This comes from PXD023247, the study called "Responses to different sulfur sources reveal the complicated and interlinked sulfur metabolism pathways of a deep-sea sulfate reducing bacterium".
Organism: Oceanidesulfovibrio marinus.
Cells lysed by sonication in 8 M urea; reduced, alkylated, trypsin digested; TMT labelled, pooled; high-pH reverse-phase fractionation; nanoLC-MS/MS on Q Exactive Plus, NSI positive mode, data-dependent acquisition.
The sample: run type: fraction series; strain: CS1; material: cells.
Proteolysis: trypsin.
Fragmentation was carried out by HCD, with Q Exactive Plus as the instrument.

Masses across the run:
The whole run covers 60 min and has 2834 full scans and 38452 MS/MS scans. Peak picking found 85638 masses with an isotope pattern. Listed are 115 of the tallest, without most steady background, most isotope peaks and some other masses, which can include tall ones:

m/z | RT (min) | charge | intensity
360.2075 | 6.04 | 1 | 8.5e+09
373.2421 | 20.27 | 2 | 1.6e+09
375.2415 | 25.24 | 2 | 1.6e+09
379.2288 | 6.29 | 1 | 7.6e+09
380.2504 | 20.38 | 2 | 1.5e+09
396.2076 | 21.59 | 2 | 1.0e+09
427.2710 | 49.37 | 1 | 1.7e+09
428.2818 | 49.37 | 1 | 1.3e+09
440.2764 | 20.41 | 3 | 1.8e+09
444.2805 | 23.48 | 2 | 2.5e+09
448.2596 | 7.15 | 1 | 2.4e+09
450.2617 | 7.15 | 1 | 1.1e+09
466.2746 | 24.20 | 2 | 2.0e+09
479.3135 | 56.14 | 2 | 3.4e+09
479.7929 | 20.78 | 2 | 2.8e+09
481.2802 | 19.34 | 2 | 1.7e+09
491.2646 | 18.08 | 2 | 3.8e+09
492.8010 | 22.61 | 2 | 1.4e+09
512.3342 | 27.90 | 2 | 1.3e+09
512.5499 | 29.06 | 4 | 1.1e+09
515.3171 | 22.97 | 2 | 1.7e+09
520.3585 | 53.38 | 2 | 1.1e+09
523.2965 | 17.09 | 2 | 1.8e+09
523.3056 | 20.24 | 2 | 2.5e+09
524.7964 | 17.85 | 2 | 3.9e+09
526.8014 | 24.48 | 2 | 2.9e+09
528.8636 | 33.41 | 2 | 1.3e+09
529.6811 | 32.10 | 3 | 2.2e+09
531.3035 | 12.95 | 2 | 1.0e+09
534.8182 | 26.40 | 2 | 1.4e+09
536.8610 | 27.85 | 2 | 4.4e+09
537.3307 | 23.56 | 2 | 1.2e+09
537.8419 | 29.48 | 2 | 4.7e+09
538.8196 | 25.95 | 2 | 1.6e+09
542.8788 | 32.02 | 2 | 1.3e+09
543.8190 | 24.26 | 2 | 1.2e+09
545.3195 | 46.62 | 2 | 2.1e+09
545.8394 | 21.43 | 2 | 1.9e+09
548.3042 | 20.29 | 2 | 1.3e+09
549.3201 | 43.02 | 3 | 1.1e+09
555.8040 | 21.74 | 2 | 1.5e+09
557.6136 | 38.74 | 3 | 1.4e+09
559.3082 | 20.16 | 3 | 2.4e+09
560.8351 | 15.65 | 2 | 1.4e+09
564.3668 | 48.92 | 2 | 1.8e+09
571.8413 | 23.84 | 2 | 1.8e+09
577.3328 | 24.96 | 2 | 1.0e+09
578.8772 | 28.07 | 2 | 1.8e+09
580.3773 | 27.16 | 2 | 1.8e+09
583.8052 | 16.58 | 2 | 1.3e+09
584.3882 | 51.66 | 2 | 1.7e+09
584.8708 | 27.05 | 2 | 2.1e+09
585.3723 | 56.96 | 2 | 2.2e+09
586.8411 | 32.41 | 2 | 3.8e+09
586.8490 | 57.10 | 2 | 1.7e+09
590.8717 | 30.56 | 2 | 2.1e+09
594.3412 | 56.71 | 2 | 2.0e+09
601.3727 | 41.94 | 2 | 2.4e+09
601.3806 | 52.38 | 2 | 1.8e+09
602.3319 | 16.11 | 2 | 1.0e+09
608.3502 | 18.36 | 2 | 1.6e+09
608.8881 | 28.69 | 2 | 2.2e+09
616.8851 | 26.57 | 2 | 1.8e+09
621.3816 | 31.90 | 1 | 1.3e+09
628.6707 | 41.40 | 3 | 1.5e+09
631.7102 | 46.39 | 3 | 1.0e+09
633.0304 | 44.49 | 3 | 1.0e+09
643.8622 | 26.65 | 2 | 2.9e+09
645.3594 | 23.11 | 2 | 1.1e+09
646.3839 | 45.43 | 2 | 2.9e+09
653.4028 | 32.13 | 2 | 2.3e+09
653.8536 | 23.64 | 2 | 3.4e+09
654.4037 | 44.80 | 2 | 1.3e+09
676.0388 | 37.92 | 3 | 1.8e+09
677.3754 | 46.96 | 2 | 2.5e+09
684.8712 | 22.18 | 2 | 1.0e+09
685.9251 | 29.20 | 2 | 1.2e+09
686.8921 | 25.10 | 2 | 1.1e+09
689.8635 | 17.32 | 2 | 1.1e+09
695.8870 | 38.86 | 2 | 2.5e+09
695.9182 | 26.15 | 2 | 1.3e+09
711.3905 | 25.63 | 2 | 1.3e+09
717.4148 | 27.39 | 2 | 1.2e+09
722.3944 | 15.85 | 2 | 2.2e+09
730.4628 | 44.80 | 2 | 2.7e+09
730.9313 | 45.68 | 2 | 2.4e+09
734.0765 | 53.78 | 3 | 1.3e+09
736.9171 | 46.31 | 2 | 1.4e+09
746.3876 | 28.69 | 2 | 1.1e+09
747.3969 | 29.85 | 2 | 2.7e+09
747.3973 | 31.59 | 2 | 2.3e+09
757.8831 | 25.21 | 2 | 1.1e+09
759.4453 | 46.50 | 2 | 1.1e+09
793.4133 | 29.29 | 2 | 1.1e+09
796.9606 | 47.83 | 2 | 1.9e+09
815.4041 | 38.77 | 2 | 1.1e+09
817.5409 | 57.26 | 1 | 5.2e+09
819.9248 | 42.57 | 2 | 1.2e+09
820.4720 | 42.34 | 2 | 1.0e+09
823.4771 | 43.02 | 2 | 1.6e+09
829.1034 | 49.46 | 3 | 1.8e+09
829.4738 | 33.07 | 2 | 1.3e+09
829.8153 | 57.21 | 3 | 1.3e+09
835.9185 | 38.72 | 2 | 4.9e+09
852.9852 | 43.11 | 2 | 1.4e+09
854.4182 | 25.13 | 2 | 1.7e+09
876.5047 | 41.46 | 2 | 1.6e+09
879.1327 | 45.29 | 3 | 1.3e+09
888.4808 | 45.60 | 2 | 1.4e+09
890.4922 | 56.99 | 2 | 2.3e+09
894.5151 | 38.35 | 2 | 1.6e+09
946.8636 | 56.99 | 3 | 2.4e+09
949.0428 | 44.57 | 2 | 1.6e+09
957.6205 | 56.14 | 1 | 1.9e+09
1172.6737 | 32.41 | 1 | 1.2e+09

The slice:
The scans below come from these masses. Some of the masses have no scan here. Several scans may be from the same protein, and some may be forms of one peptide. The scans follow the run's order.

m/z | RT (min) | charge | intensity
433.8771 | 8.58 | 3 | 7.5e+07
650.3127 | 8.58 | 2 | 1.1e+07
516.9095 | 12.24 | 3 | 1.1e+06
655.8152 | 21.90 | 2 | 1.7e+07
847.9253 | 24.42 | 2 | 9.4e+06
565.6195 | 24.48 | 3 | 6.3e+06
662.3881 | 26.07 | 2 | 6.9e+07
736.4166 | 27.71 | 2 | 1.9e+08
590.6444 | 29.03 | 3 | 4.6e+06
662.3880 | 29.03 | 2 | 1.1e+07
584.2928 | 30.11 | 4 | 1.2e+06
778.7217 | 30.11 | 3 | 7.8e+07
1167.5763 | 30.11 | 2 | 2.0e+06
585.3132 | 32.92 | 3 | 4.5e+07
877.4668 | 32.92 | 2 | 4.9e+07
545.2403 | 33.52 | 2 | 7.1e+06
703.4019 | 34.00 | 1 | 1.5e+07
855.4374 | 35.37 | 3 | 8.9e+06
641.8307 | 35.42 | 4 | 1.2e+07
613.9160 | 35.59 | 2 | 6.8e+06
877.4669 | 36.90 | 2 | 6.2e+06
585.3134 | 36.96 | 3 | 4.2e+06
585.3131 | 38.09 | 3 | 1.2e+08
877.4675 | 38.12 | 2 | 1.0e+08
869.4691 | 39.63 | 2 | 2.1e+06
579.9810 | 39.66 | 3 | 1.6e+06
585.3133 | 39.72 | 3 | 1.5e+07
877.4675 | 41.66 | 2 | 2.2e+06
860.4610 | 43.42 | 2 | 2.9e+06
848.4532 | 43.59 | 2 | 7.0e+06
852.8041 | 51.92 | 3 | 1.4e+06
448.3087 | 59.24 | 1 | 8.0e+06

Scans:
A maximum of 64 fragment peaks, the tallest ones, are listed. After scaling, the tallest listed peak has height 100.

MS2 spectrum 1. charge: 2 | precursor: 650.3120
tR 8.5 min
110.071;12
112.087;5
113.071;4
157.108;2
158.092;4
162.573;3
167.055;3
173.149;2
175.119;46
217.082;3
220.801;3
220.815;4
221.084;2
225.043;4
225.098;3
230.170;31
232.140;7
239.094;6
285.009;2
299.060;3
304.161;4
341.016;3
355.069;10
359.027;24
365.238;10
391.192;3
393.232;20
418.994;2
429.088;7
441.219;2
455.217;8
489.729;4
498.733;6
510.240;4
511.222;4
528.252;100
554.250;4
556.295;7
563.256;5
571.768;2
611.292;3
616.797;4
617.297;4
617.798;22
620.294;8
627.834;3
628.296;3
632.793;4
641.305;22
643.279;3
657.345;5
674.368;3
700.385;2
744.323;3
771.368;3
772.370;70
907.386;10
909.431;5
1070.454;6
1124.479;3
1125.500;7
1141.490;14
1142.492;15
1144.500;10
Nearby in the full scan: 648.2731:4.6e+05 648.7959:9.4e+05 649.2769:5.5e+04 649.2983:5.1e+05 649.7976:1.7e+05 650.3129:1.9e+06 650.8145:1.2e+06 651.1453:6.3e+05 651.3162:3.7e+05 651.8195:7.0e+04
Fragment matches: [(175.119, "y1"), (304.161, "y2"), (391.192, "y3"), (528.252, "y4"), (643.279, "y5"), (744.323, "y6"), (907.386, "y7"), (393.232, "b1"), (556.295, "b2"), (657.345, "b3"), (772.370, "b4"), (909.431, "b5"), (455.217, "b5^2"), (498.733, "b6^2"), (1125.500, "b7"), (563.256, "b7^2"), (157.108, "y1-H2O"), (158.092, "y1-NH3"), (510.240, "y4-H2O"), (511.222, "y4-NH3"), (489.729, "b6-H2O^2"), (554.250, "b7-H2O^2"), (365.238, "a1"), (641.305, "p-H2O^2"), (217.082, "int(TD)"), (225.098, "int(HS)"), (110.071, "imm(H)"), (112.087, "imm(R-NH3)"), (230.170, "whole tag")]
Call: (+229.16)-YYTDHSER
Probability correct: 0.99
Close rivals: -
Source protein: Radical SAM protein (E8L03_05555, A0ABX6NEE4)

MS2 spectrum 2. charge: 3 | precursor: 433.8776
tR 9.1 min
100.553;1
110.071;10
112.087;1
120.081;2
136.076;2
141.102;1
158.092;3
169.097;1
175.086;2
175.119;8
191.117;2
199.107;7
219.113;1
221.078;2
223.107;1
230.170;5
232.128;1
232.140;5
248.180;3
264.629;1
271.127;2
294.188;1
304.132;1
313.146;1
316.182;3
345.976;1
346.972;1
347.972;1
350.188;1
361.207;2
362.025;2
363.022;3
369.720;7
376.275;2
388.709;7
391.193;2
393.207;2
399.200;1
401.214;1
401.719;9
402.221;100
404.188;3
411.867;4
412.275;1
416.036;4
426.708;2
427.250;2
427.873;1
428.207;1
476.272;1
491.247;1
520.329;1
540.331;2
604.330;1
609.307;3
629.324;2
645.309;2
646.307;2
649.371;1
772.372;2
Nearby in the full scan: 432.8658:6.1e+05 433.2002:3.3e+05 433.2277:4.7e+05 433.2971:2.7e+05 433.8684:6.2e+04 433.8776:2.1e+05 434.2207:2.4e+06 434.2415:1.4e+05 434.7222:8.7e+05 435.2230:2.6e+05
Same neutral mass as scan 1, in a different charge state. Recurring here: that scan's b4, y1 and y3.
Fragment matches: [(175.119, "y1"), (391.193, "y3"), (264.629, "y4^2"), (772.372, "b4"), (158.092, "y1-NH3"), (427.873, "p-H2O^3"), (428.207, "p-NH3^3"), (110.071, "imm(H)"), (112.087, "imm(R-NH3)"), (136.076, "imm(Y)"), (230.170, "whole tag")]
Call: (+229.16)-YYTDHSER
Probability correct: 0.90
Close rivals: -
Source protein: Radical SAM protein (E8L03_05555, A0ABX6NEE4)

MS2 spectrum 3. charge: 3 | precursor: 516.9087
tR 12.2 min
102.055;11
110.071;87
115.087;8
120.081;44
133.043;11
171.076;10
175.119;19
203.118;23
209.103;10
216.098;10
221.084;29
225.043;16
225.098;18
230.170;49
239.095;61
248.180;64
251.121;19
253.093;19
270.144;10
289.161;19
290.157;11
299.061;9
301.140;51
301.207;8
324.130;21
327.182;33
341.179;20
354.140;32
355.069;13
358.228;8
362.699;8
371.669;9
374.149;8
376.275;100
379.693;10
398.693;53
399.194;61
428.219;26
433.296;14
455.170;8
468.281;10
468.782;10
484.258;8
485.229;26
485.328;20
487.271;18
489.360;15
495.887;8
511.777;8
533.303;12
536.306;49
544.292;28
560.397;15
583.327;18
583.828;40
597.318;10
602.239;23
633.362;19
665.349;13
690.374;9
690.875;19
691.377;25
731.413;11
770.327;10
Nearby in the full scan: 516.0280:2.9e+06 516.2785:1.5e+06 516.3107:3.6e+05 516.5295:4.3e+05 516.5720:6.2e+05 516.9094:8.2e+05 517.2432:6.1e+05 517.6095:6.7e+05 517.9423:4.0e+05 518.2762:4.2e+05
Fragment matches: [(376.275, "y1"), (536.306, "y2"), (665.349, "y3"), (602.239, "b5"), (770.327, "b7"), (251.121, "a2"), (324.130, "int(AHD)"), (455.170, "int(MAHD)"), (102.055, "imm(E)"), (110.071, "imm(H)"), (120.081, "imm(F)"), (133.043, "imm(C(cam))"), (230.170, "whole tag")]
Call: FMAHDPANEC(+57.02)K(+229.16)
Probability correct: 0.99
Close rivals: -
Source protein: Small ribosomal subunit protein uS17 (rpsQ, A0A6P1ZH15)

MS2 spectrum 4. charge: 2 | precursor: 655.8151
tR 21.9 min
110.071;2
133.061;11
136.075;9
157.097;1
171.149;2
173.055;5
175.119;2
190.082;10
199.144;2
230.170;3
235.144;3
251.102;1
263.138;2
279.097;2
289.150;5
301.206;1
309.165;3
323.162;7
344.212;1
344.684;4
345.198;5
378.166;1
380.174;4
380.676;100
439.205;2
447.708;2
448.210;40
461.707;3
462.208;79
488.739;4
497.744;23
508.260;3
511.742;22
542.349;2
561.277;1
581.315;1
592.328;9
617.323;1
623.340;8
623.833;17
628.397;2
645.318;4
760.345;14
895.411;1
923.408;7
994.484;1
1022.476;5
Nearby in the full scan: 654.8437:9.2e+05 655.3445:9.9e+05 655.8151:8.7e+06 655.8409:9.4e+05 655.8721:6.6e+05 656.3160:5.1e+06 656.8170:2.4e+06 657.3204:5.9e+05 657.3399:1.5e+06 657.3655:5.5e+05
Fragment matches: [(133.061, "y1"), (190.082, "y2"), (289.150, "y3"), (345.198, "b1"), (508.260, "b2"), (645.318, "b3"), (760.345, "b4"), (380.676, "b4^2"), (923.408, "b5"), (462.208, "b5^2"), (1022.476, "b6"), (511.742, "b6^2"), (561.277, "b7^2"), (173.055, "y2-NH3"), (617.323, "a3"), (895.411, "a5"), (994.484, "a6"), (157.097, "int(VG)"), (171.149, "int(VV-CO)"), (199.144, "int(VV)"), (235.144, "int(YV-CO)"), (251.102, "int(DY-CO)"), (263.138, "int(YV)"), (279.097, "int(DY)"), (378.166, "int(DYV)"), (110.071, "imm(H)"), (136.075, "imm(Y)"), (230.170, "whole tag")]
Call: (+229.16)-DYHDYVVGN
Probability correct: 0.99
Close rivals: -
Source protein: Radical SAM protein (E8L03_05555, A0ABX6NEE4)

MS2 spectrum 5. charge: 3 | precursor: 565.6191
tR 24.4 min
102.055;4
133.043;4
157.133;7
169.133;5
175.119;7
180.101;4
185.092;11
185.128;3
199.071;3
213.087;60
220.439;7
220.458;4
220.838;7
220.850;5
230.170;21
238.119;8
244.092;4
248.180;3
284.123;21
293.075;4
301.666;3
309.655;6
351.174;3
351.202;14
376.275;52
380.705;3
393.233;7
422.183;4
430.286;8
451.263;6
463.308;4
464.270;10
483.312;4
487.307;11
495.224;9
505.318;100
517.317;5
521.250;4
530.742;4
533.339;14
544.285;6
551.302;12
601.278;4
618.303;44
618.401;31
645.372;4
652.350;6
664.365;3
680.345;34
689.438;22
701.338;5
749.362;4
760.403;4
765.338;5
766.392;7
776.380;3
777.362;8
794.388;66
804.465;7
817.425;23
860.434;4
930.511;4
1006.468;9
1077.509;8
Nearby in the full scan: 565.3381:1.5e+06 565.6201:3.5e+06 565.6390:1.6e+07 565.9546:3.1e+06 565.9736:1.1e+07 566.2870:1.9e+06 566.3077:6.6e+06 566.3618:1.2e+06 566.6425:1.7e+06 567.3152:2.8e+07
Fragment matches: [(175.119, "y1"), (422.183, "y3"), (521.250, "y4"), (618.303, "y5"), (309.655, "y5^2"), (765.338, "y6"), (430.286, "b2"), (517.317, "b3"), (645.372, "b4"), (760.403, "b5"), (817.425, "b6"), (930.511, "b7"), (601.278, "y5-NH3"), (701.338, "y6-CH4SO"), (544.285, "p-CH4SO^3"), (133.043, "imm(C(cam))"), (230.170, "whole tag")]
Call: (+229.16)-SISQDGLM(+15.99)PVC(+57.02)SR
Probability correct: 0.99
Close rivals: -
Source protein: Radical SAM protein (E8L03_05555, A0ABX6NEE4)

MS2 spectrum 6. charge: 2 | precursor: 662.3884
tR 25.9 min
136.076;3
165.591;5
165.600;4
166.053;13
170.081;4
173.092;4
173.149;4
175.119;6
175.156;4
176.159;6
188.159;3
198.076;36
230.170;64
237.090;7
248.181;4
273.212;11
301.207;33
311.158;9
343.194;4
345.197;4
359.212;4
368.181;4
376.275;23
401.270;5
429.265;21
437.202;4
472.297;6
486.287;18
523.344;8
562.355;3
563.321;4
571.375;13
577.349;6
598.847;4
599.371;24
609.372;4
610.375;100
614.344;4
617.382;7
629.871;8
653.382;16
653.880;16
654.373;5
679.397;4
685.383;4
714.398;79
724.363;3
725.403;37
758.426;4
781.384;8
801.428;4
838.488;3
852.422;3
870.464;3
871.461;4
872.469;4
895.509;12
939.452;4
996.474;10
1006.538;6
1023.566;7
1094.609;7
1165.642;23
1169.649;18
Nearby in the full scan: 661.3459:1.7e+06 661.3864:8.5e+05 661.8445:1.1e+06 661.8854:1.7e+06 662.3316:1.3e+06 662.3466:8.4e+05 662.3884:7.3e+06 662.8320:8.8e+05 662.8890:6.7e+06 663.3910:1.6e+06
Fragment matches: [(376.275, "y1"), (523.344, "y2"), (610.375, "y3"), (725.403, "y4"), (838.488, "y5"), (895.509, "y6"), (1023.566, "y7"), (301.207, "b1"), (429.265, "b2"), (486.287, "b3"), (599.371, "b4"), (714.398, "b5"), (801.428, "b6"), (1006.538, "y7-NH3"), (273.212, "a1"), (401.270, "a2"), (571.375, "a4"), (653.382, "p-H2O^2"), (653.880, "p-NH3^2"), (230.170, "whole tag")]
Call: (+229.16)-AQGIN(+0.98)SFK(+229.16)
Probability correct: 0.99
Close rivals: -
Source protein: Radical SAM protein (E8L03_05555, A0ABX6NEE4)

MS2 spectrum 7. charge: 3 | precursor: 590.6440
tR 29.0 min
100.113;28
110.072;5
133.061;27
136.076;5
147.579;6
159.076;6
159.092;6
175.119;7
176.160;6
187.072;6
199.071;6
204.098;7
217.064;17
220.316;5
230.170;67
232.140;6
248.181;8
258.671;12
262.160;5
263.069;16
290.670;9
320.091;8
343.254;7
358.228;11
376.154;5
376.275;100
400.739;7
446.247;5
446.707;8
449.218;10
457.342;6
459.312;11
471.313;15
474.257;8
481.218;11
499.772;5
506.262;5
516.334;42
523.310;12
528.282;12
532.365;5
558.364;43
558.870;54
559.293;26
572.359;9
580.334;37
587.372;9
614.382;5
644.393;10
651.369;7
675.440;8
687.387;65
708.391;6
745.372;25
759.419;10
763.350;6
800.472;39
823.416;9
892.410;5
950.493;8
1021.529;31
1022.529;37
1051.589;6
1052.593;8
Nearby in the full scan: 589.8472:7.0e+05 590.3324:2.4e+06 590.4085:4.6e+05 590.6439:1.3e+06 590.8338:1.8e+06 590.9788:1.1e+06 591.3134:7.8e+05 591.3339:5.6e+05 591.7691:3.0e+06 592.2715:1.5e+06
Fragment matches: [(376.275, "y1"), (523.310, "y2"), (262.160, "y2^2"), (580.334, "y3"), (290.670, "y3^2"), (651.369, "y4"), (708.391, "y5"), (823.416, "y6"), (358.228, "b1"), (471.313, "b2"), (572.359, "b3"), (687.387, "b4"), (800.472, "b5"), (459.312, "y2-CH4SO"), (516.334, "y3-CH4SO"), (258.671, "y3-CH4SO^2"), (587.372, "y4-CH4SO"), (644.393, "y5-CH4SO"), (759.419, "y6-CH4SO"), (320.091, "int(M(+15.99)DG)"), (376.154, "int(DLM(+15.99))"), (230.170, "whole tag")]
Call: (+229.16)-QITDLM(+15.99)DGAGM(+15.99)K(+229.16)
Probability correct: 0.99
Close rivals: -
Source protein: Iron-containing alcohol dehydrogenase (DQK91_21595, A0A6P1Z9T4)

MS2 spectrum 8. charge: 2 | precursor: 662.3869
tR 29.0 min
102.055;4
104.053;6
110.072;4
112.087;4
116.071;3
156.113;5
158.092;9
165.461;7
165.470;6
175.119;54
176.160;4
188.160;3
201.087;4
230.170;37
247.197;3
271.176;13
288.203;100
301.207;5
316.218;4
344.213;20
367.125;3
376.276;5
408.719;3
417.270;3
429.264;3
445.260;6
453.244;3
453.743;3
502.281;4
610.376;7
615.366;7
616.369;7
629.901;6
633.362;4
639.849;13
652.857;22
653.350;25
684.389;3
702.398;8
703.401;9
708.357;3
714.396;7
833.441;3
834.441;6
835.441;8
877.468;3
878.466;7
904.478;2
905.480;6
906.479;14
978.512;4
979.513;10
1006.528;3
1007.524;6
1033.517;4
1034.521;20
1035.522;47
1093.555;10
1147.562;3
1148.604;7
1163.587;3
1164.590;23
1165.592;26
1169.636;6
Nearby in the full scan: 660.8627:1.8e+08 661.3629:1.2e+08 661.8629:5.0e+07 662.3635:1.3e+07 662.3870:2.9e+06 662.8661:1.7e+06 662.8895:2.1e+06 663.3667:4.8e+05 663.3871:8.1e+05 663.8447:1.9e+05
Fragment matches: -
Call: not identified

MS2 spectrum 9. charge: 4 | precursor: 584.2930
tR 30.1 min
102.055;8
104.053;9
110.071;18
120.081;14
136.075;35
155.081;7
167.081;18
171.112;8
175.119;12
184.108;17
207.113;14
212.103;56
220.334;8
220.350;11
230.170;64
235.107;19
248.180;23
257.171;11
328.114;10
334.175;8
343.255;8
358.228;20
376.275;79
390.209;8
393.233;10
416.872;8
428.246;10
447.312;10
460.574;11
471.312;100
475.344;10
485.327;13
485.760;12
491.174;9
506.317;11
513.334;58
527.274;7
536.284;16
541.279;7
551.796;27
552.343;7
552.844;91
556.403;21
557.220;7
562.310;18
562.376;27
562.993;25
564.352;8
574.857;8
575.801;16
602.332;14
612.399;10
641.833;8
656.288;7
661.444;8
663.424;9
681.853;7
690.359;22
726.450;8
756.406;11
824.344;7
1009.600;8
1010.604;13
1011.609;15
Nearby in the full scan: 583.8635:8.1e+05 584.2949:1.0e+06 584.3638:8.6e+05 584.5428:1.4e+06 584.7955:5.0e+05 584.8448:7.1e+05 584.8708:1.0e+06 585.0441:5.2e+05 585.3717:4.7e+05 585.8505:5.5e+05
Fragment matches: [(376.275, "y1"), (513.334, "y2"), (257.171, "y2^2"), (612.399, "y3"), (726.450, "y4"), (428.246, "y5^2"), (485.760, "y6^2"), (536.284, "y7^2"), (390.209, "y8^3"), (641.833, "y9^2"), (690.359, "y10^2"), (460.574, "y10^3"), (235.107, "b2"), (334.175, "b3"), (527.274, "y7-H2O^2"), (575.801, "y8-H2O^2"), (824.344, "b7-H2O"), (207.113, "a2"), (557.220, "int(PTDEN)"), (656.288, "int(PTDENV)"), (102.055, "imm(E)"), (110.071, "imm(H)"), (136.075, "imm(Y)"), (230.170, "whole tag")]
Call: YAVYDETIPNPTDENVHK(+229.16)
Probability correct: 0.99
Close rivals: -
Source protein: Iron-containing alcohol dehydrogenase (DQK91_21595, A0A6P1Z9T4)

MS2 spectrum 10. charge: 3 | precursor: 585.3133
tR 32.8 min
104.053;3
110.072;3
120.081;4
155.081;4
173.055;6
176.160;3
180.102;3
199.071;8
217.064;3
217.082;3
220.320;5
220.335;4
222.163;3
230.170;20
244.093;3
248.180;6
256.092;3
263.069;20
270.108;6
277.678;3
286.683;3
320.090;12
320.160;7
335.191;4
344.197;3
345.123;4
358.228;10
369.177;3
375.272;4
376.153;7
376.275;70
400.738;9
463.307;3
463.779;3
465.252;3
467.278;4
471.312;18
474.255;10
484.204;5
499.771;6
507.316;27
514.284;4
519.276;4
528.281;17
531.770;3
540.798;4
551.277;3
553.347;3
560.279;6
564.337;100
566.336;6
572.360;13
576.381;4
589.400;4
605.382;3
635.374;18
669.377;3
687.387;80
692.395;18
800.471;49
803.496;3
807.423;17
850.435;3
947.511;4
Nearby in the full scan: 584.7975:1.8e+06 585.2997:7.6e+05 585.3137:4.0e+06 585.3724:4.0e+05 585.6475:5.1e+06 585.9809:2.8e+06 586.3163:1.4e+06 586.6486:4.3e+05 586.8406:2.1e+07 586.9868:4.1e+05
Against scan 7, this peptide measures about 15.99 Da lighter. Recurring here: that scan's b1, b2, b3, b4, b5 and y1. Shifted by that mass: scan 7's y2 to 507.316, y3 to 564.337, y4 to 635.374, y5 to 692.395, y6 to 807.423.
Fragment matches: [(376.275, "y1"), (507.316, "y2"), (564.337, "y3"), (635.374, "y4"), (692.395, "y5"), (807.423, "y6"), (358.228, "b1"), (471.312, "b2"), (572.360, "b3"), (687.387, "b4"), (800.471, "b5"), (947.511, "b6"), (669.377, "b4-H2O"), (173.055, "int(DG)"), (199.071, "int(TD-H2O)"), (217.082, "int(TD)"), (244.093, "int(DGA)"), (263.069, "int(M(+15.99)D)"), (320.090, "int(M(+15.99)DG)"), (376.153, "int(DLM(+15.99))"), (104.053, "imm(M)"), (230.170, "whole tag")]
Call: (+229.16)-QITDLM(+15.99)DGAGMK(+229.16)
Probability correct: 0.99
Close rivals: -
Source protein: Iron-containing alcohol dehydrogenase (DQK91_21595, A0A6P1Z9T4)

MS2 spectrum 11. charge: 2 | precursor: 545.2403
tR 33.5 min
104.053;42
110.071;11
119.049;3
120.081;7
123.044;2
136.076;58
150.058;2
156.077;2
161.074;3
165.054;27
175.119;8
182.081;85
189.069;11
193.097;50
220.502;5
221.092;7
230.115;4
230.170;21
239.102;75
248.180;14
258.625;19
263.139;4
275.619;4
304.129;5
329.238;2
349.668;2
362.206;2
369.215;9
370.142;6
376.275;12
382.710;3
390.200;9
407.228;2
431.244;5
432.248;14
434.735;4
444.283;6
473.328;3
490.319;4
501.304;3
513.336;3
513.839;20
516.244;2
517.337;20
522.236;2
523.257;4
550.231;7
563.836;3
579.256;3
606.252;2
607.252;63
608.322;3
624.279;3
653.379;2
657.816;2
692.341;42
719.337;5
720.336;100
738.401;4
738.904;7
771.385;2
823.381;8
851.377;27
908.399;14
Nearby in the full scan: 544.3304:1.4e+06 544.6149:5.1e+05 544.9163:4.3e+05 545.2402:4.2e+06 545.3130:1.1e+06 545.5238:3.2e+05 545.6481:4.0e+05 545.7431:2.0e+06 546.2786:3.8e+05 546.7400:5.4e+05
Fragment matches: [(182.081, "y1"), (239.102, "y2"), (370.142, "y3"), (390.200, "b1"), (550.231, "b2"), (607.252, "b3"), (720.336, "b4"), (851.377, "b5"), (908.399, "b6"), (221.092, "y2-H2O"), (362.206, "a1"), (522.236, "a2"), (579.256, "a3"), (692.341, "a4"), (823.381, "a5"), (161.074, "int(MG-CO)"), (189.069, "int(MG)"), (104.053, "imm(M)"), (136.076, "imm(Y)"), (230.170, "whole tag")]
Call: (+229.16)-C(+57.02)C(+57.02)GLMGY
Probability correct: 0.99
Close rivals: -
Source protein: Radical SAM protein (E8L03_05555, A0ABX6NEE4)

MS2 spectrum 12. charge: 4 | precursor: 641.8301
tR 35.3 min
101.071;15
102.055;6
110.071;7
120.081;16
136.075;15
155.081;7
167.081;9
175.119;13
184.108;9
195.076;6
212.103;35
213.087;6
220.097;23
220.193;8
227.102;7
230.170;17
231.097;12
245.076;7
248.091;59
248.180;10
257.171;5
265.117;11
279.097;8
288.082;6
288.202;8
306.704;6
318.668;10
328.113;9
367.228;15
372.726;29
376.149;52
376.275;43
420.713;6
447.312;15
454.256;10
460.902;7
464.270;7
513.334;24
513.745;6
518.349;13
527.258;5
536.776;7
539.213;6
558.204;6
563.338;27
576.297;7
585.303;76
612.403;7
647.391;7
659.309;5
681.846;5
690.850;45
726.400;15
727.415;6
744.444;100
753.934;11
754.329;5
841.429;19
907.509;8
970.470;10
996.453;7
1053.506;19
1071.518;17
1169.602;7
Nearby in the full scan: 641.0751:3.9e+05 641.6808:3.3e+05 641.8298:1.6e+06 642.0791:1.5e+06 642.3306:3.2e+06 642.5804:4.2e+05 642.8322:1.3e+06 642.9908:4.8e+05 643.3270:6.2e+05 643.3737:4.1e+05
Against scan 9, the neutral mass is about 230.15 Da heavier. The peaks in common include scan 9's y1, y2, y2^2 and y3.
Fragment matches: [(376.275, "y1"), (513.334, "y2"), (257.171, "y2^2"), (612.403, "y3"), (306.704, "y3^2"), (536.776, "y7^2"), (1169.602, "y8"), (585.303, "y8^2"), (690.850, "y10^2"), (460.902, "y10^3"), (464.270, "b2"), (563.338, "b3"), (726.400, "b4"), (841.429, "b5"), (970.470, "b6"), (1071.518, "b7"), (576.297, "y8-H2O^2"), (681.846, "y10-H2O^2"), (1053.506, "b7-H2O"), (558.204, "int(PTDEN(+0.98))"), (102.055, "imm(E)"), (110.071, "imm(H)"), (136.075, "imm(Y)"), (230.170, "whole tag")]
Call: (+229.16)-YAVYDETIPNPTDEN(+0.98)VHK(+229.16)
Probability correct: 0.90
Close rivals: -
Source protein: Iron-containing alcohol dehydrogenase (DQK91_21595, A0A6P1Z9T4)

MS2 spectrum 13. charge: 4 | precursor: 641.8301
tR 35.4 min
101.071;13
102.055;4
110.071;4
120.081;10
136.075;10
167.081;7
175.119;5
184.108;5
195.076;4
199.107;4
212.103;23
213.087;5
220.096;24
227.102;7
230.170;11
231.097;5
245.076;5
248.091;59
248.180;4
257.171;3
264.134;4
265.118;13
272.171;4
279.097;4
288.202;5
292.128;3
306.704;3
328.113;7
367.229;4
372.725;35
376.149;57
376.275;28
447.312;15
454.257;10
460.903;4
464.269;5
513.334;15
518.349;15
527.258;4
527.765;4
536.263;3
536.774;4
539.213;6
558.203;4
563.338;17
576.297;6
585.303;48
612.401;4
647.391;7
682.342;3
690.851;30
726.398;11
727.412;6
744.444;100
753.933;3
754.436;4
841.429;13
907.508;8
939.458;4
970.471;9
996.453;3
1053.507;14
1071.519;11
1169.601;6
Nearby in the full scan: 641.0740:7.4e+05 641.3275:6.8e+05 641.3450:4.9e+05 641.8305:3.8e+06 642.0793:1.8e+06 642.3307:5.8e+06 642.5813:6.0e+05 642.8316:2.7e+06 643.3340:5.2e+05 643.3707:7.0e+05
The same precursor as scan 12 and at about the same time. Shared peaks include scan 12's y2^2, y3, y3^2, y7^2, y8, y8^2, y10^2 and y10^3.
Fragment matches: [(376.275, "y1"), (513.334, "y2"), (257.171, "y2^2"), (612.401, "y3"), (306.704, "y3^2"), (536.774, "y7^2"), (1169.601, "y8"), (585.303, "y8^2"), (690.851, "y10^2"), (460.903, "y10^3"), (464.269, "b2"), (563.338, "b3"), (726.398, "b4"), (841.429, "b5"), (970.471, "b6"), (1071.519, "b7"), (576.297, "y8-H2O^2"), (682.342, "y10-NH3^2"), (1053.507, "b7-H2O"), (558.203, "int(PTDEN(+0.98))"), (102.055, "imm(E)"), (110.071, "imm(H)"), (136.075, "imm(Y)"), (230.170, "whole tag")]
Call: (+229.16)-YAVYDETIPNPTDEN(+0.98)VHK(+229.16)
Probability correct: 0.95
Close rivals: -
Source protein: Iron-containing alcohol dehydrogenase (DQK91_21595, A0A6P1Z9T4)

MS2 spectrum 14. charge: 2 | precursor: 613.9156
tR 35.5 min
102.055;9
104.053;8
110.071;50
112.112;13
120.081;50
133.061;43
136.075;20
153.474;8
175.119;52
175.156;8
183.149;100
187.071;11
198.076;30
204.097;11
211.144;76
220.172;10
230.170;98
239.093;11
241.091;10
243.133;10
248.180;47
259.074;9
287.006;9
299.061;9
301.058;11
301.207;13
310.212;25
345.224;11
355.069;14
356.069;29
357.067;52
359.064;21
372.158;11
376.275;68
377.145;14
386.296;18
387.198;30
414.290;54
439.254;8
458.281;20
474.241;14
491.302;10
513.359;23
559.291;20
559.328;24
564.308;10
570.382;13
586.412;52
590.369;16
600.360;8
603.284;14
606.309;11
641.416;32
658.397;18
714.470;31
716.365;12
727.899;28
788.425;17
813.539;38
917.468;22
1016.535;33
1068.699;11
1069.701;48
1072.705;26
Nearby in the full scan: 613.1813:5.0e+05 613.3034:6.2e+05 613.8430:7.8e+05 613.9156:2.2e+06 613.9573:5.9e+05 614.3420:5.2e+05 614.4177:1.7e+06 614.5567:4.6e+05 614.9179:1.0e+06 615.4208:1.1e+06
Fragment matches: -
Call: no peptide assigned

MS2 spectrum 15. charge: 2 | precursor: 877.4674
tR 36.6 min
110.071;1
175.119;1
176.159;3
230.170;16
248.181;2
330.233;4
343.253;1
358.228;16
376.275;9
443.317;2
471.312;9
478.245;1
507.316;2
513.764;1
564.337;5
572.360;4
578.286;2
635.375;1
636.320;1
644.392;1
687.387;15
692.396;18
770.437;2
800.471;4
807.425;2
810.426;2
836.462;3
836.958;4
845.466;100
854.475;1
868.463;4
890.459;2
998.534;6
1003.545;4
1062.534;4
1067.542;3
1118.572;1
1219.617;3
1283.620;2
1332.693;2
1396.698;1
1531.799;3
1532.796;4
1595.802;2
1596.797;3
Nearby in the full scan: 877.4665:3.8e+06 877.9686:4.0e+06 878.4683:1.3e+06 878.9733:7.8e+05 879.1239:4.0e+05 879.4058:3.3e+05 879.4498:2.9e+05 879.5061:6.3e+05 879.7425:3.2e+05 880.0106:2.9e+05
Same neutral mass as scan 10, in a different charge state, but 4 min later. The peaks in common include scan 10's b4, b5, y1, y2, y3, y4, y5 and y6.
Fragment matches: [(376.275, "y1"), (507.316, "y2"), (564.337, "y3"), (635.375, "y4"), (692.396, "y5"), (807.425, "y6"), (1067.542, "y8"), (1283.620, "y10"), (1396.698, "y11"), (358.228, "b1"), (471.312, "b2"), (572.360, "b3"), (687.387, "b4"), (800.471, "b5"), (1062.534, "b7"), (890.459, "y7-CH4SO"), (1003.545, "y8-CH4SO"), (1118.572, "y9-CH4SO"), (1219.617, "y10-CH4SO"), (1332.693, "y11-CH4SO"), (998.534, "b7-CH4SO"), (330.233, "a1"), (443.317, "a2"), (845.466, "p-CH4SO^2"), (868.463, "p-H2O^2"), (230.170, "whole tag")]
Call: (+229.16)-QITDLM(+15.99)DGAGMK(+229.16)
Probability correct: 0.99
Close rivals: -
Source protein: Iron-containing alcohol dehydrogenase (DQK91_21595, A0A6P1Z9T4)

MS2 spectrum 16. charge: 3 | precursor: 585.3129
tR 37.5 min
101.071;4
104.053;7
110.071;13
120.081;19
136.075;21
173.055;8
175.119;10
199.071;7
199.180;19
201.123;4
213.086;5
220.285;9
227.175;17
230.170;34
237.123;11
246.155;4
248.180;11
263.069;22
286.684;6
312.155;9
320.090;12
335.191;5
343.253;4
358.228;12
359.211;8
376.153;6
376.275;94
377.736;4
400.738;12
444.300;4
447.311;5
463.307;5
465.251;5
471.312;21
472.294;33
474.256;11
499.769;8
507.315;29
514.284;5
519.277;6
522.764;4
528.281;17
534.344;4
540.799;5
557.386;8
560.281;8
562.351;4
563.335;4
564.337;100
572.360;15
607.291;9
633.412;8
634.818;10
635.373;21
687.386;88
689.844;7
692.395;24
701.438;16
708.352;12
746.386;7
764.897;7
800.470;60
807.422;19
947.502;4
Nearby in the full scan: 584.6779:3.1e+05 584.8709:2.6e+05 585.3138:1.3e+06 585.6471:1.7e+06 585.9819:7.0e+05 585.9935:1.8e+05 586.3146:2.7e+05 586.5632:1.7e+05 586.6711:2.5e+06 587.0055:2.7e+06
The same precursor as scan 10, but 5 min later. Recurring here: scan 10's b5, b6, y1, y2, y3, y4, y5 and y6.
Fragment matches: [(376.275, "y1"), (507.315, "y2"), (564.337, "y3"), (635.373, "y4"), (692.395, "y5"), (807.422, "y6"), (358.228, "b1"), (471.312, "b2"), (572.360, "b3"), (687.386, "b4"), (800.470, "b5"), (947.502, "b6"), (689.844, "y11-H2O^2"), (173.055, "int(DG)"), (263.069, "int(M(+15.99)D)"), (320.090, "int(M(+15.99)DG)"), (376.153, "int(DLM(+15.99))"), (101.071, "imm(Q)"), (104.053, "imm(M)"), (230.170, "whole tag")]
Call: (+229.16)-QITDLM(+15.99)DGAGMK(+229.16)
Probability correct: 0.99
Close rivals: -
Source protein: Iron-containing alcohol dehydrogenase (DQK91_21595, A0A6P1Z9T4)

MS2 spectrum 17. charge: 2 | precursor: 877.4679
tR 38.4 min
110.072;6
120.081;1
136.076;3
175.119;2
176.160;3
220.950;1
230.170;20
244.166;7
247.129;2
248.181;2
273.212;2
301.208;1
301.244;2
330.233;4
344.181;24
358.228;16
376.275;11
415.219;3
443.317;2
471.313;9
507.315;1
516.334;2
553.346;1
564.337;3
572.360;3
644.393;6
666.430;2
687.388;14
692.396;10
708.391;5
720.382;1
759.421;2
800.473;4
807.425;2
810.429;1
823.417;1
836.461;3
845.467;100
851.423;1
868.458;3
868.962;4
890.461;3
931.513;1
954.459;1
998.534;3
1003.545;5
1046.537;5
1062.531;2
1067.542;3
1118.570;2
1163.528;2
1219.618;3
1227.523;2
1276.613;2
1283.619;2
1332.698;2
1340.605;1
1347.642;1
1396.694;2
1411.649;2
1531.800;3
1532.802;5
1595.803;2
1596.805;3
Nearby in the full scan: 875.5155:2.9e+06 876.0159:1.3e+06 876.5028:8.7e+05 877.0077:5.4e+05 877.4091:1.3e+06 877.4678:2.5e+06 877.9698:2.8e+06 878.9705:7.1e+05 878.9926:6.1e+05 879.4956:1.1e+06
Same precursor as scan 15, but 2 min later. The peaks in common include scan 15's y1, y2, y3, y5, y6, y8, y10 and y11.
Fragment matches: [(376.275, "y1"), (507.315, "y2"), (564.337, "y3"), (692.396, "y5"), (807.425, "y6"), (954.459, "y7"), (1067.542, "y8"), (1283.619, "y10"), (1396.694, "y11"), (358.228, "b1"), (471.313, "b2"), (572.360, "b3"), (687.388, "b4"), (800.473, "b5"), (1062.531, "b7"), (890.461, "y7-CH4SO"), (1003.545, "y8-CH4SO"), (1118.570, "y9-CH4SO"), (1219.618, "y10-CH4SO"), (1332.698, "y11-CH4SO"), (998.534, "b7-CH4SO"), (330.233, "a1"), (443.317, "a2"), (845.467, "p-CH4SO^2"), (868.458, "p-H2O^2"), (230.170, "whole tag"), (868.962, "p-H2O^2 isotope")]
Call: (+229.16)-QITDLM(+15.99)DGAGMK(+229.16)
Probability correct: 0.90
Close rivals: (+229.16)-QITDLMDGAGM(+15.99)K(+229.16) 0.05
The fragments leave the site open.
Source protein: Iron-containing alcohol dehydrogenase (DQK91_21595, A0A6P1Z9T4)

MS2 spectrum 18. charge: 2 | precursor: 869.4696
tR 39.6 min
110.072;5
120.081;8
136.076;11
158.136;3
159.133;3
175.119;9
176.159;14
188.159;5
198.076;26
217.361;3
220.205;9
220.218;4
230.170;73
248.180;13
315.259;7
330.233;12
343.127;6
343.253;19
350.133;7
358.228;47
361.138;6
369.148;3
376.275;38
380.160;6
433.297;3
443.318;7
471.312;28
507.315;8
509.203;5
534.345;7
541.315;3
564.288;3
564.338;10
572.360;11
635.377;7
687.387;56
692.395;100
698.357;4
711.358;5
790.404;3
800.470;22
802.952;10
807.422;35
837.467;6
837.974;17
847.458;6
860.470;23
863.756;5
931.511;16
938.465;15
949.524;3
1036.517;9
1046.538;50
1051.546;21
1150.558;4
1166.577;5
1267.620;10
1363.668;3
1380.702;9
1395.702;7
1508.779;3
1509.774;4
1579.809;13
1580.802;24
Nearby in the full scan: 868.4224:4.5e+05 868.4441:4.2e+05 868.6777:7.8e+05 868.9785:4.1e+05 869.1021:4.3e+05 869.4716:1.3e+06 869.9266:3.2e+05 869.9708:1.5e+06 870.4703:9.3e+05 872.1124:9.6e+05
Compared with scan 16, the neutral mass is about 15.99 Da lighter. The peaks in common include scan 16's b4, b5, y1, y2, y3, y4, y5 and y6. Moved by the same mass: scan 16's b6 to 931.511.
Fragment matches: [(376.275, "y1"), (507.315, "y2"), (564.338, "y3"), (635.377, "y4"), (692.395, "y5"), (807.422, "y6"), (938.465, "y7"), (1051.546, "y8"), (1166.577, "y9"), (1267.620, "y10"), (1380.702, "y11"), (358.228, "b1"), (471.312, "b2"), (572.360, "b3"), (687.387, "b4"), (800.470, "b5"), (931.511, "b6"), (1046.538, "b7"), (1363.668, "y11-NH3"), (330.233, "a1"), (443.318, "a2"), (230.170, "whole tag")]
Call: (+229.16)-QITDLMDGAGMK(+229.16)
Probability correct: 0.99
Close rivals: -
Source protein: Iron-containing alcohol dehydrogenase (DQK91_21595, A0A6P1Z9T4)

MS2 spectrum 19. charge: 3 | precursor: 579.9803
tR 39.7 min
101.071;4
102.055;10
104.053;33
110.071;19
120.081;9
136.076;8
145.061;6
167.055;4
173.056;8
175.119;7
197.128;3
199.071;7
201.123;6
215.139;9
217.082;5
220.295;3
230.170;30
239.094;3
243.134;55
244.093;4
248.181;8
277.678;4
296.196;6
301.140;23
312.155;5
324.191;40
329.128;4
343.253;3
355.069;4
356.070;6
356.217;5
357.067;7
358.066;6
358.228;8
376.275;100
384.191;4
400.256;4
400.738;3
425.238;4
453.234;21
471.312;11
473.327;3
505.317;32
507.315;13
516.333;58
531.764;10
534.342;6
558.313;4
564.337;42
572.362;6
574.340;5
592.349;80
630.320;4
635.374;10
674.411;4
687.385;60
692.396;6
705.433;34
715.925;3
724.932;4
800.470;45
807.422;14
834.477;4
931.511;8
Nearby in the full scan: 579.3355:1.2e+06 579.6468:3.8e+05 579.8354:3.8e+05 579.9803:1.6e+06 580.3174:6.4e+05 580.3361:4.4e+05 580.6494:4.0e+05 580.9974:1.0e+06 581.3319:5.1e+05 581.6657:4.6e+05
The same neutral mass as scan 18, at another charge and at about the same time. Shared peaks include scan 18's b5, b6, y1, y2, y3, y4, y5 and y6.
Fragment matches: [(376.275, "y1"), (507.315, "y2"), (564.337, "y3"), (635.374, "y4"), (692.396, "y5"), (807.422, "y6"), (358.228, "b1"), (471.312, "b2"), (572.362, "b3"), (687.385, "b4"), (800.470, "b5"), (931.511, "b6"), (244.093, "int(DGA)"), (101.071, "imm(Q)"), (104.053, "imm(M)"), (230.170, "whole tag")]
Call: (+229.16)-QITDLMDGAGMK(+229.16)
Probability correct: 0.99
Close rivals: -
Source protein: Iron-containing alcohol dehydrogenase (DQK91_21595, A0A6P1Z9T4)

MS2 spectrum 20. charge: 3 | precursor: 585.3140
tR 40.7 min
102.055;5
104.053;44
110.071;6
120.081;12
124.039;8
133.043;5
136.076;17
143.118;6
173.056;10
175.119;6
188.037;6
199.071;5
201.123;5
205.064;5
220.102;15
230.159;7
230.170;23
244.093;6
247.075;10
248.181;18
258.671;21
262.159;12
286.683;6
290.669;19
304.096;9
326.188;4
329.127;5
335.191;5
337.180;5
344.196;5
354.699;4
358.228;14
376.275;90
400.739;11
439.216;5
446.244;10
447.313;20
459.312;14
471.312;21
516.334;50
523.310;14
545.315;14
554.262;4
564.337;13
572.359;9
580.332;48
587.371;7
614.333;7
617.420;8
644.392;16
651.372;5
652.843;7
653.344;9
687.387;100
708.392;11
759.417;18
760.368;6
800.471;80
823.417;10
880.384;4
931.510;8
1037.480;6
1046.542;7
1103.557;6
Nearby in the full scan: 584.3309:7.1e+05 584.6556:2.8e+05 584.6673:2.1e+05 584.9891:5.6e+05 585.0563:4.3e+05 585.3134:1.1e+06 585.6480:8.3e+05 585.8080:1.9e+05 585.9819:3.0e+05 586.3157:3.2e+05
Same neutral mass as scan 15, in a different charge state, but 4 min later. A modification may sit on another residue here, which would move the fragments between the two sites. Recurring here: that scan's b1, b2, b3, b4, b5 and y1.
Fragment matches: [(376.275, "y1"), (523.310, "y2"), (262.159, "y2^2"), (580.332, "y3"), (290.669, "y3^2"), (651.372, "y4"), (326.188, "y4^2"), (708.392, "y5"), (354.699, "y5^2"), (823.417, "y6"), (358.228, "b1"), (471.312, "b2"), (572.359, "b3"), (687.387, "b4"), (800.471, "b5"), (931.510, "b6"), (1046.542, "b7"), (1103.557, "b8"), (459.312, "y2-CH4SO"), (230.159, "y2-CH4SO^2"), (516.334, "y3-CH4SO"), (258.671, "y3-CH4SO^2"), (587.371, "y4-CH4SO"), (644.392, "y5-CH4SO"), (759.417, "y6-CH4SO"), (173.056, "int(DG)"), (205.064, "int(GM(+15.99))"), (244.093, "int(DGA)"), (247.075, "int(MD)"), (304.096, "int(MDG)"), (104.053, "imm(M)"), (230.170, "whole tag")]
Call: (+229.16)-QITDLMDGAGM(+15.99)K(+229.16)
Probability correct: 0.99
Close rivals: -
Source protein: Iron-containing alcohol dehydrogenase (DQK91_21595, A0A6P1Z9T4)

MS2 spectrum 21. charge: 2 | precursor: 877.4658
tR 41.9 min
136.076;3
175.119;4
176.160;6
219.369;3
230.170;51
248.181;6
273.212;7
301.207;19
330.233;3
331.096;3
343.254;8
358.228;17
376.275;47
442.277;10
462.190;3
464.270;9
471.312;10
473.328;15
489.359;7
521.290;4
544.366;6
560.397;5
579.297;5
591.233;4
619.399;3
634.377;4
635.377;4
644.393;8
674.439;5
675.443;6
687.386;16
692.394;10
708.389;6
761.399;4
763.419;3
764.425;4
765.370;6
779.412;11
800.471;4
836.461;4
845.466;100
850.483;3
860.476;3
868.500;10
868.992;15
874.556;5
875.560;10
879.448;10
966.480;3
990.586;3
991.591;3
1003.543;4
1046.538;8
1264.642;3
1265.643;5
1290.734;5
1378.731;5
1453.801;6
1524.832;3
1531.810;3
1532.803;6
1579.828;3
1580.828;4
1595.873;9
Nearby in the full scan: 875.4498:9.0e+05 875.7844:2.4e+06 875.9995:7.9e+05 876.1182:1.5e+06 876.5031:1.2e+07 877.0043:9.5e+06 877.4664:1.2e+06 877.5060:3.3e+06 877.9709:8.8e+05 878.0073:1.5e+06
Same neutral mass as scan 16, in a different charge state, but 4 min later. Recurring here: that scan's b1, b2, b4, b5, y1, y4 and y5.
Fragment matches: [(376.275, "y1"), (635.377, "y4"), (692.394, "y5"), (358.228, "b1"), (471.312, "b2"), (687.386, "b4"), (800.471, "b5"), (1003.543, "y8-CH4SO"), (330.233, "a1"), (544.366, "a3"), (845.466, "p-CH4SO^2"), (230.170, "whole tag")]
Call: (+229.16)-QITDLM(+15.99)DGAGMK(+229.16)
Probability correct: 0.80
Close rivals: (+229.16)-QITDLMDGAGM(+15.99)K(+229.16) 0.20
The fragments leave the site open.
Source protein: Iron-containing alcohol dehydrogenase (DQK91_21595, A0A6P1Z9T4)
Looks chimeric with: (+229.16)-AYGLEDSINAIK(+229.16) (2+, m/z 876.50): b2 464.270, y2 489.359, b3 521.290, y3 560.397, b4 634.377, y4 674.439, b5 763.419, y6 874.556

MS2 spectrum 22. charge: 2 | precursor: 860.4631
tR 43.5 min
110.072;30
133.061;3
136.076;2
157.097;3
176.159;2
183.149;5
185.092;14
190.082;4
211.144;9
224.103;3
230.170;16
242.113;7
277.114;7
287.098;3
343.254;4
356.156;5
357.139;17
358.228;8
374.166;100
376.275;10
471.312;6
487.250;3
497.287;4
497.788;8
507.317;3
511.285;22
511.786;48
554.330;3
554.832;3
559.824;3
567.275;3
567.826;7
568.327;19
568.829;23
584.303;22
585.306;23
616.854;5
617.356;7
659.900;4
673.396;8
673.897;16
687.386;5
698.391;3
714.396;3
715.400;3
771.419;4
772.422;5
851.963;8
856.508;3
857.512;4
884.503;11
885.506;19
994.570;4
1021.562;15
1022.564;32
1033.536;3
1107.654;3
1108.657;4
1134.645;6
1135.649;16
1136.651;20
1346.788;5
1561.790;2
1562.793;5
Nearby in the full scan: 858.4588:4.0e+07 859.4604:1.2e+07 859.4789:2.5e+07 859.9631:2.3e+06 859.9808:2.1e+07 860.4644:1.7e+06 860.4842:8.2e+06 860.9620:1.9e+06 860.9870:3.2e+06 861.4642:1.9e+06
Fragment matches: [(376.275, "y1"), (507.317, "y2"), (1033.536, "y8"), (358.228, "b1"), (471.312, "b2"), (687.386, "b4"), (230.170, "whole tag")]
Call: (+229.16)-QITDLMD(-18.01)GAGMK(+229.16)
Probability correct: 0.25
Close rivals: -
Source protein: Iron-containing alcohol dehydrogenase (DQK91_21595, A0A6P1Z9T4), if the peptide is right

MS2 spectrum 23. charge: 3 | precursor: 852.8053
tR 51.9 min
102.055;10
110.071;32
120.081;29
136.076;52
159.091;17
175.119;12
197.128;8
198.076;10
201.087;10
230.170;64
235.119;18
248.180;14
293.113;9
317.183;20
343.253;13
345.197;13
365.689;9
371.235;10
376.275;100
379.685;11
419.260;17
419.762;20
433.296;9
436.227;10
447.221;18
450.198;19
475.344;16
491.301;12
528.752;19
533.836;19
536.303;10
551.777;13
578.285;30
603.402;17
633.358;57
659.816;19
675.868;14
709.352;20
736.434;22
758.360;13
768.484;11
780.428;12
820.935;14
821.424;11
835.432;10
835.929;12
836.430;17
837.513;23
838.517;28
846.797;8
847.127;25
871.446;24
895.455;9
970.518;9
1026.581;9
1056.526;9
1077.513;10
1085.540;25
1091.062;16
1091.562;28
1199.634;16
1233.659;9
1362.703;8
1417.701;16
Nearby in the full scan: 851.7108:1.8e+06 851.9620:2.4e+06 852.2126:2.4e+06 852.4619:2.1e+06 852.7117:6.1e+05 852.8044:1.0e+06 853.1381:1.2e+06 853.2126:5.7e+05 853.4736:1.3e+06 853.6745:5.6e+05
Fragment matches: [(376.275, "y1"), (491.301, "y2"), (533.836, "y5^2"), (736.434, "y8^2"), (345.197, "b1"), (758.360, "b5"), (871.446, "b6"), (970.518, "b7"), (1085.540, "b8"), (1091.062, "b15^2"), (846.797, "p-H2O^3"), (847.127, "p-NH3^3"), (102.055, "imm(E)"), (120.081, "imm(F)"), (136.076, "imm(Y)"), (230.170, "whole tag"), (1091.562, "b15^2 isotope")]
Call: (+229.16)-DNANNLVDIYEAFK(+229.16)DK(+229.16)
Probability correct: 0.99
Close rivals: -
Source protein: Radical SAM protein (E8L03_05555, A0ABX6NEE4)

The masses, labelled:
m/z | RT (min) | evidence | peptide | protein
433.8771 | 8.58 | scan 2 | (+229.16)-YYTDHSER | Radical SAM protein (A0ABX6NEE4)
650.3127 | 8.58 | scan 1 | (+229.16)-YYTDHSER | Radical SAM protein (A0ABX6NEE4)
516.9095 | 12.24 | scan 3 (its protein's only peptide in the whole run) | FMAHDPANEC(+57.02)K(+229.16) | rpsQ (rests on one peptide)
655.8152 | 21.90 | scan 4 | (+229.16)-DYHDYVVGN | Radical SAM protein (A0ABX6NEE4)
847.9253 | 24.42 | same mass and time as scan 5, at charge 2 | (+229.16)-SISQDGLM(+15.99)PVC(+57.02)SR | Radical SAM protein (A0ABX6NEE4)
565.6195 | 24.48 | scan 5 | (+229.16)-SISQDGLM(+15.99)PVC(+57.02)SR | Radical SAM protein (A0ABX6NEE4)
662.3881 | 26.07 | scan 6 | (+229.16)-AQGIN(+0.98)SFK(+229.16) | Radical SAM protein (A0ABX6NEE4)
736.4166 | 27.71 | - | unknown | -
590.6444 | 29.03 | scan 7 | (+229.16)-QITDLM(+15.99)DGAGM(+15.99)K(+229.16) | Iron-containing alcohol dehydrogenase (A0A6P1Z9T4)
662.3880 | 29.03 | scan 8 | unknown | -
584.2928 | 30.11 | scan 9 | YAVYDETIPNPTDENVHK(+229.16) | Iron-containing alcohol dehydrogenase (A0A6P1Z9T4)
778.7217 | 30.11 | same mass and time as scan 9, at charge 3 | YAVYDETIPNPTDENVHK(+229.16) | Iron-containing alcohol dehydrogenase (A0A6P1Z9T4)
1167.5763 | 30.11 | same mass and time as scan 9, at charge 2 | YAVYDETIPNPTDENVHK(+229.16) | Iron-containing alcohol dehydrogenase (A0A6P1Z9T4)
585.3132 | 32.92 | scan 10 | (+229.16)-QITDLM(+15.99)DGAGMK(+229.16) | Iron-containing alcohol dehydrogenase (A0A6P1Z9T4)
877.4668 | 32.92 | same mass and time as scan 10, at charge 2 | (+229.16)-QITDLM(+15.99)DGAGMK(+229.16) | Iron-containing alcohol dehydrogenase (A0A6P1Z9T4)
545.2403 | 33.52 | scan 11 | (+229.16)-C(+57.02)C(+57.02)GLMGY | Radical SAM protein (A0ABX6NEE4)
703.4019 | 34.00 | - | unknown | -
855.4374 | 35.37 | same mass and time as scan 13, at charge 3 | (+229.16)-YAVYDETIPNPTDEN(+0.98)VHK(+229.16) | Iron-containing alcohol dehydrogenase (A0A6P1Z9T4)
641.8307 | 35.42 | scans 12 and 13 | (+229.16)-YAVYDETIPNPTDEN(+0.98)VHK(+229.16) | Iron-containing alcohol dehydrogenase (A0A6P1Z9T4)
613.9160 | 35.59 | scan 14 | unknown | -
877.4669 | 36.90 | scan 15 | (+229.16)-QITDLM(+15.99)DGAGMK(+229.16) | Iron-containing alcohol dehydrogenase (A0A6P1Z9T4)
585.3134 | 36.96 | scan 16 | (+229.16)-QITDLM(+15.99)DGAGMK(+229.16) | Iron-containing alcohol dehydrogenase (A0A6P1Z9T4)
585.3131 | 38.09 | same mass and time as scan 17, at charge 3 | (+229.16)-QITDLM(+15.99)DGAGMK(+229.16) (site uncertain) | Iron-containing alcohol dehydrogenase (A0A6P1Z9T4)
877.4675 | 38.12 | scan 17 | (+229.16)-QITDLM(+15.99)DGAGMK(+229.16) (site uncertain) | Iron-containing alcohol dehydrogenase (A0A6P1Z9T4)
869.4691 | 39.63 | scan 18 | (+229.16)-QITDLMDGAGMK(+229.16) | Iron-containing alcohol dehydrogenase (A0A6P1Z9T4)
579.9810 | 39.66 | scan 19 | (+229.16)-QITDLMDGAGMK(+229.16) | Iron-containing alcohol dehydrogenase (A0A6P1Z9T4)
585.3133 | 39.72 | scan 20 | (+229.16)-QITDLMDGAGM(+15.99)K(+229.16) | Iron-containing alcohol dehydrogenase (A0A6P1Z9T4)
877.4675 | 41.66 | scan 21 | (+229.16)-QITDLM(+15.99)DGAGMK(+229.16) (site uncertain) | Iron-containing alcohol dehydrogenase (A0A6P1Z9T4)
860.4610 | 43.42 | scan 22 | (+229.16)-QITDLMD(-18.01)GAGMK(+229.16) (only a guess) | Iron-containing alcohol dehydrogenase (A0A6P1Z9T4), if the peptide is right
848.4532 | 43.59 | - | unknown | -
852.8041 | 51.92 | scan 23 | (+229.16)-DNANNLVDIYEAFK(+229.16)DK(+229.16) | Radical SAM protein (A0ABX6NEE4)
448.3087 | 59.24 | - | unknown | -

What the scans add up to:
- Scans 1, 2, 4, 5, 6, 11 and 23: 6 peptides of Radical SAM protein (E8L03_05555, A0ABX6NEE4). These scans cover residues 184-191, 223-238, 322-329, 355-363 and 384-403 of its 403 residues.
- Scans 7, 9, 10, 12, 13, 15, 16, 17, 18, 19, 20 and 21: 2 peptides of Iron-containing alcohol dehydrogenase (DQK91_21595, A0A6P1Z9T4). These scans cover residues 54-83 of its 393 residues. Scan 22 may belong here too.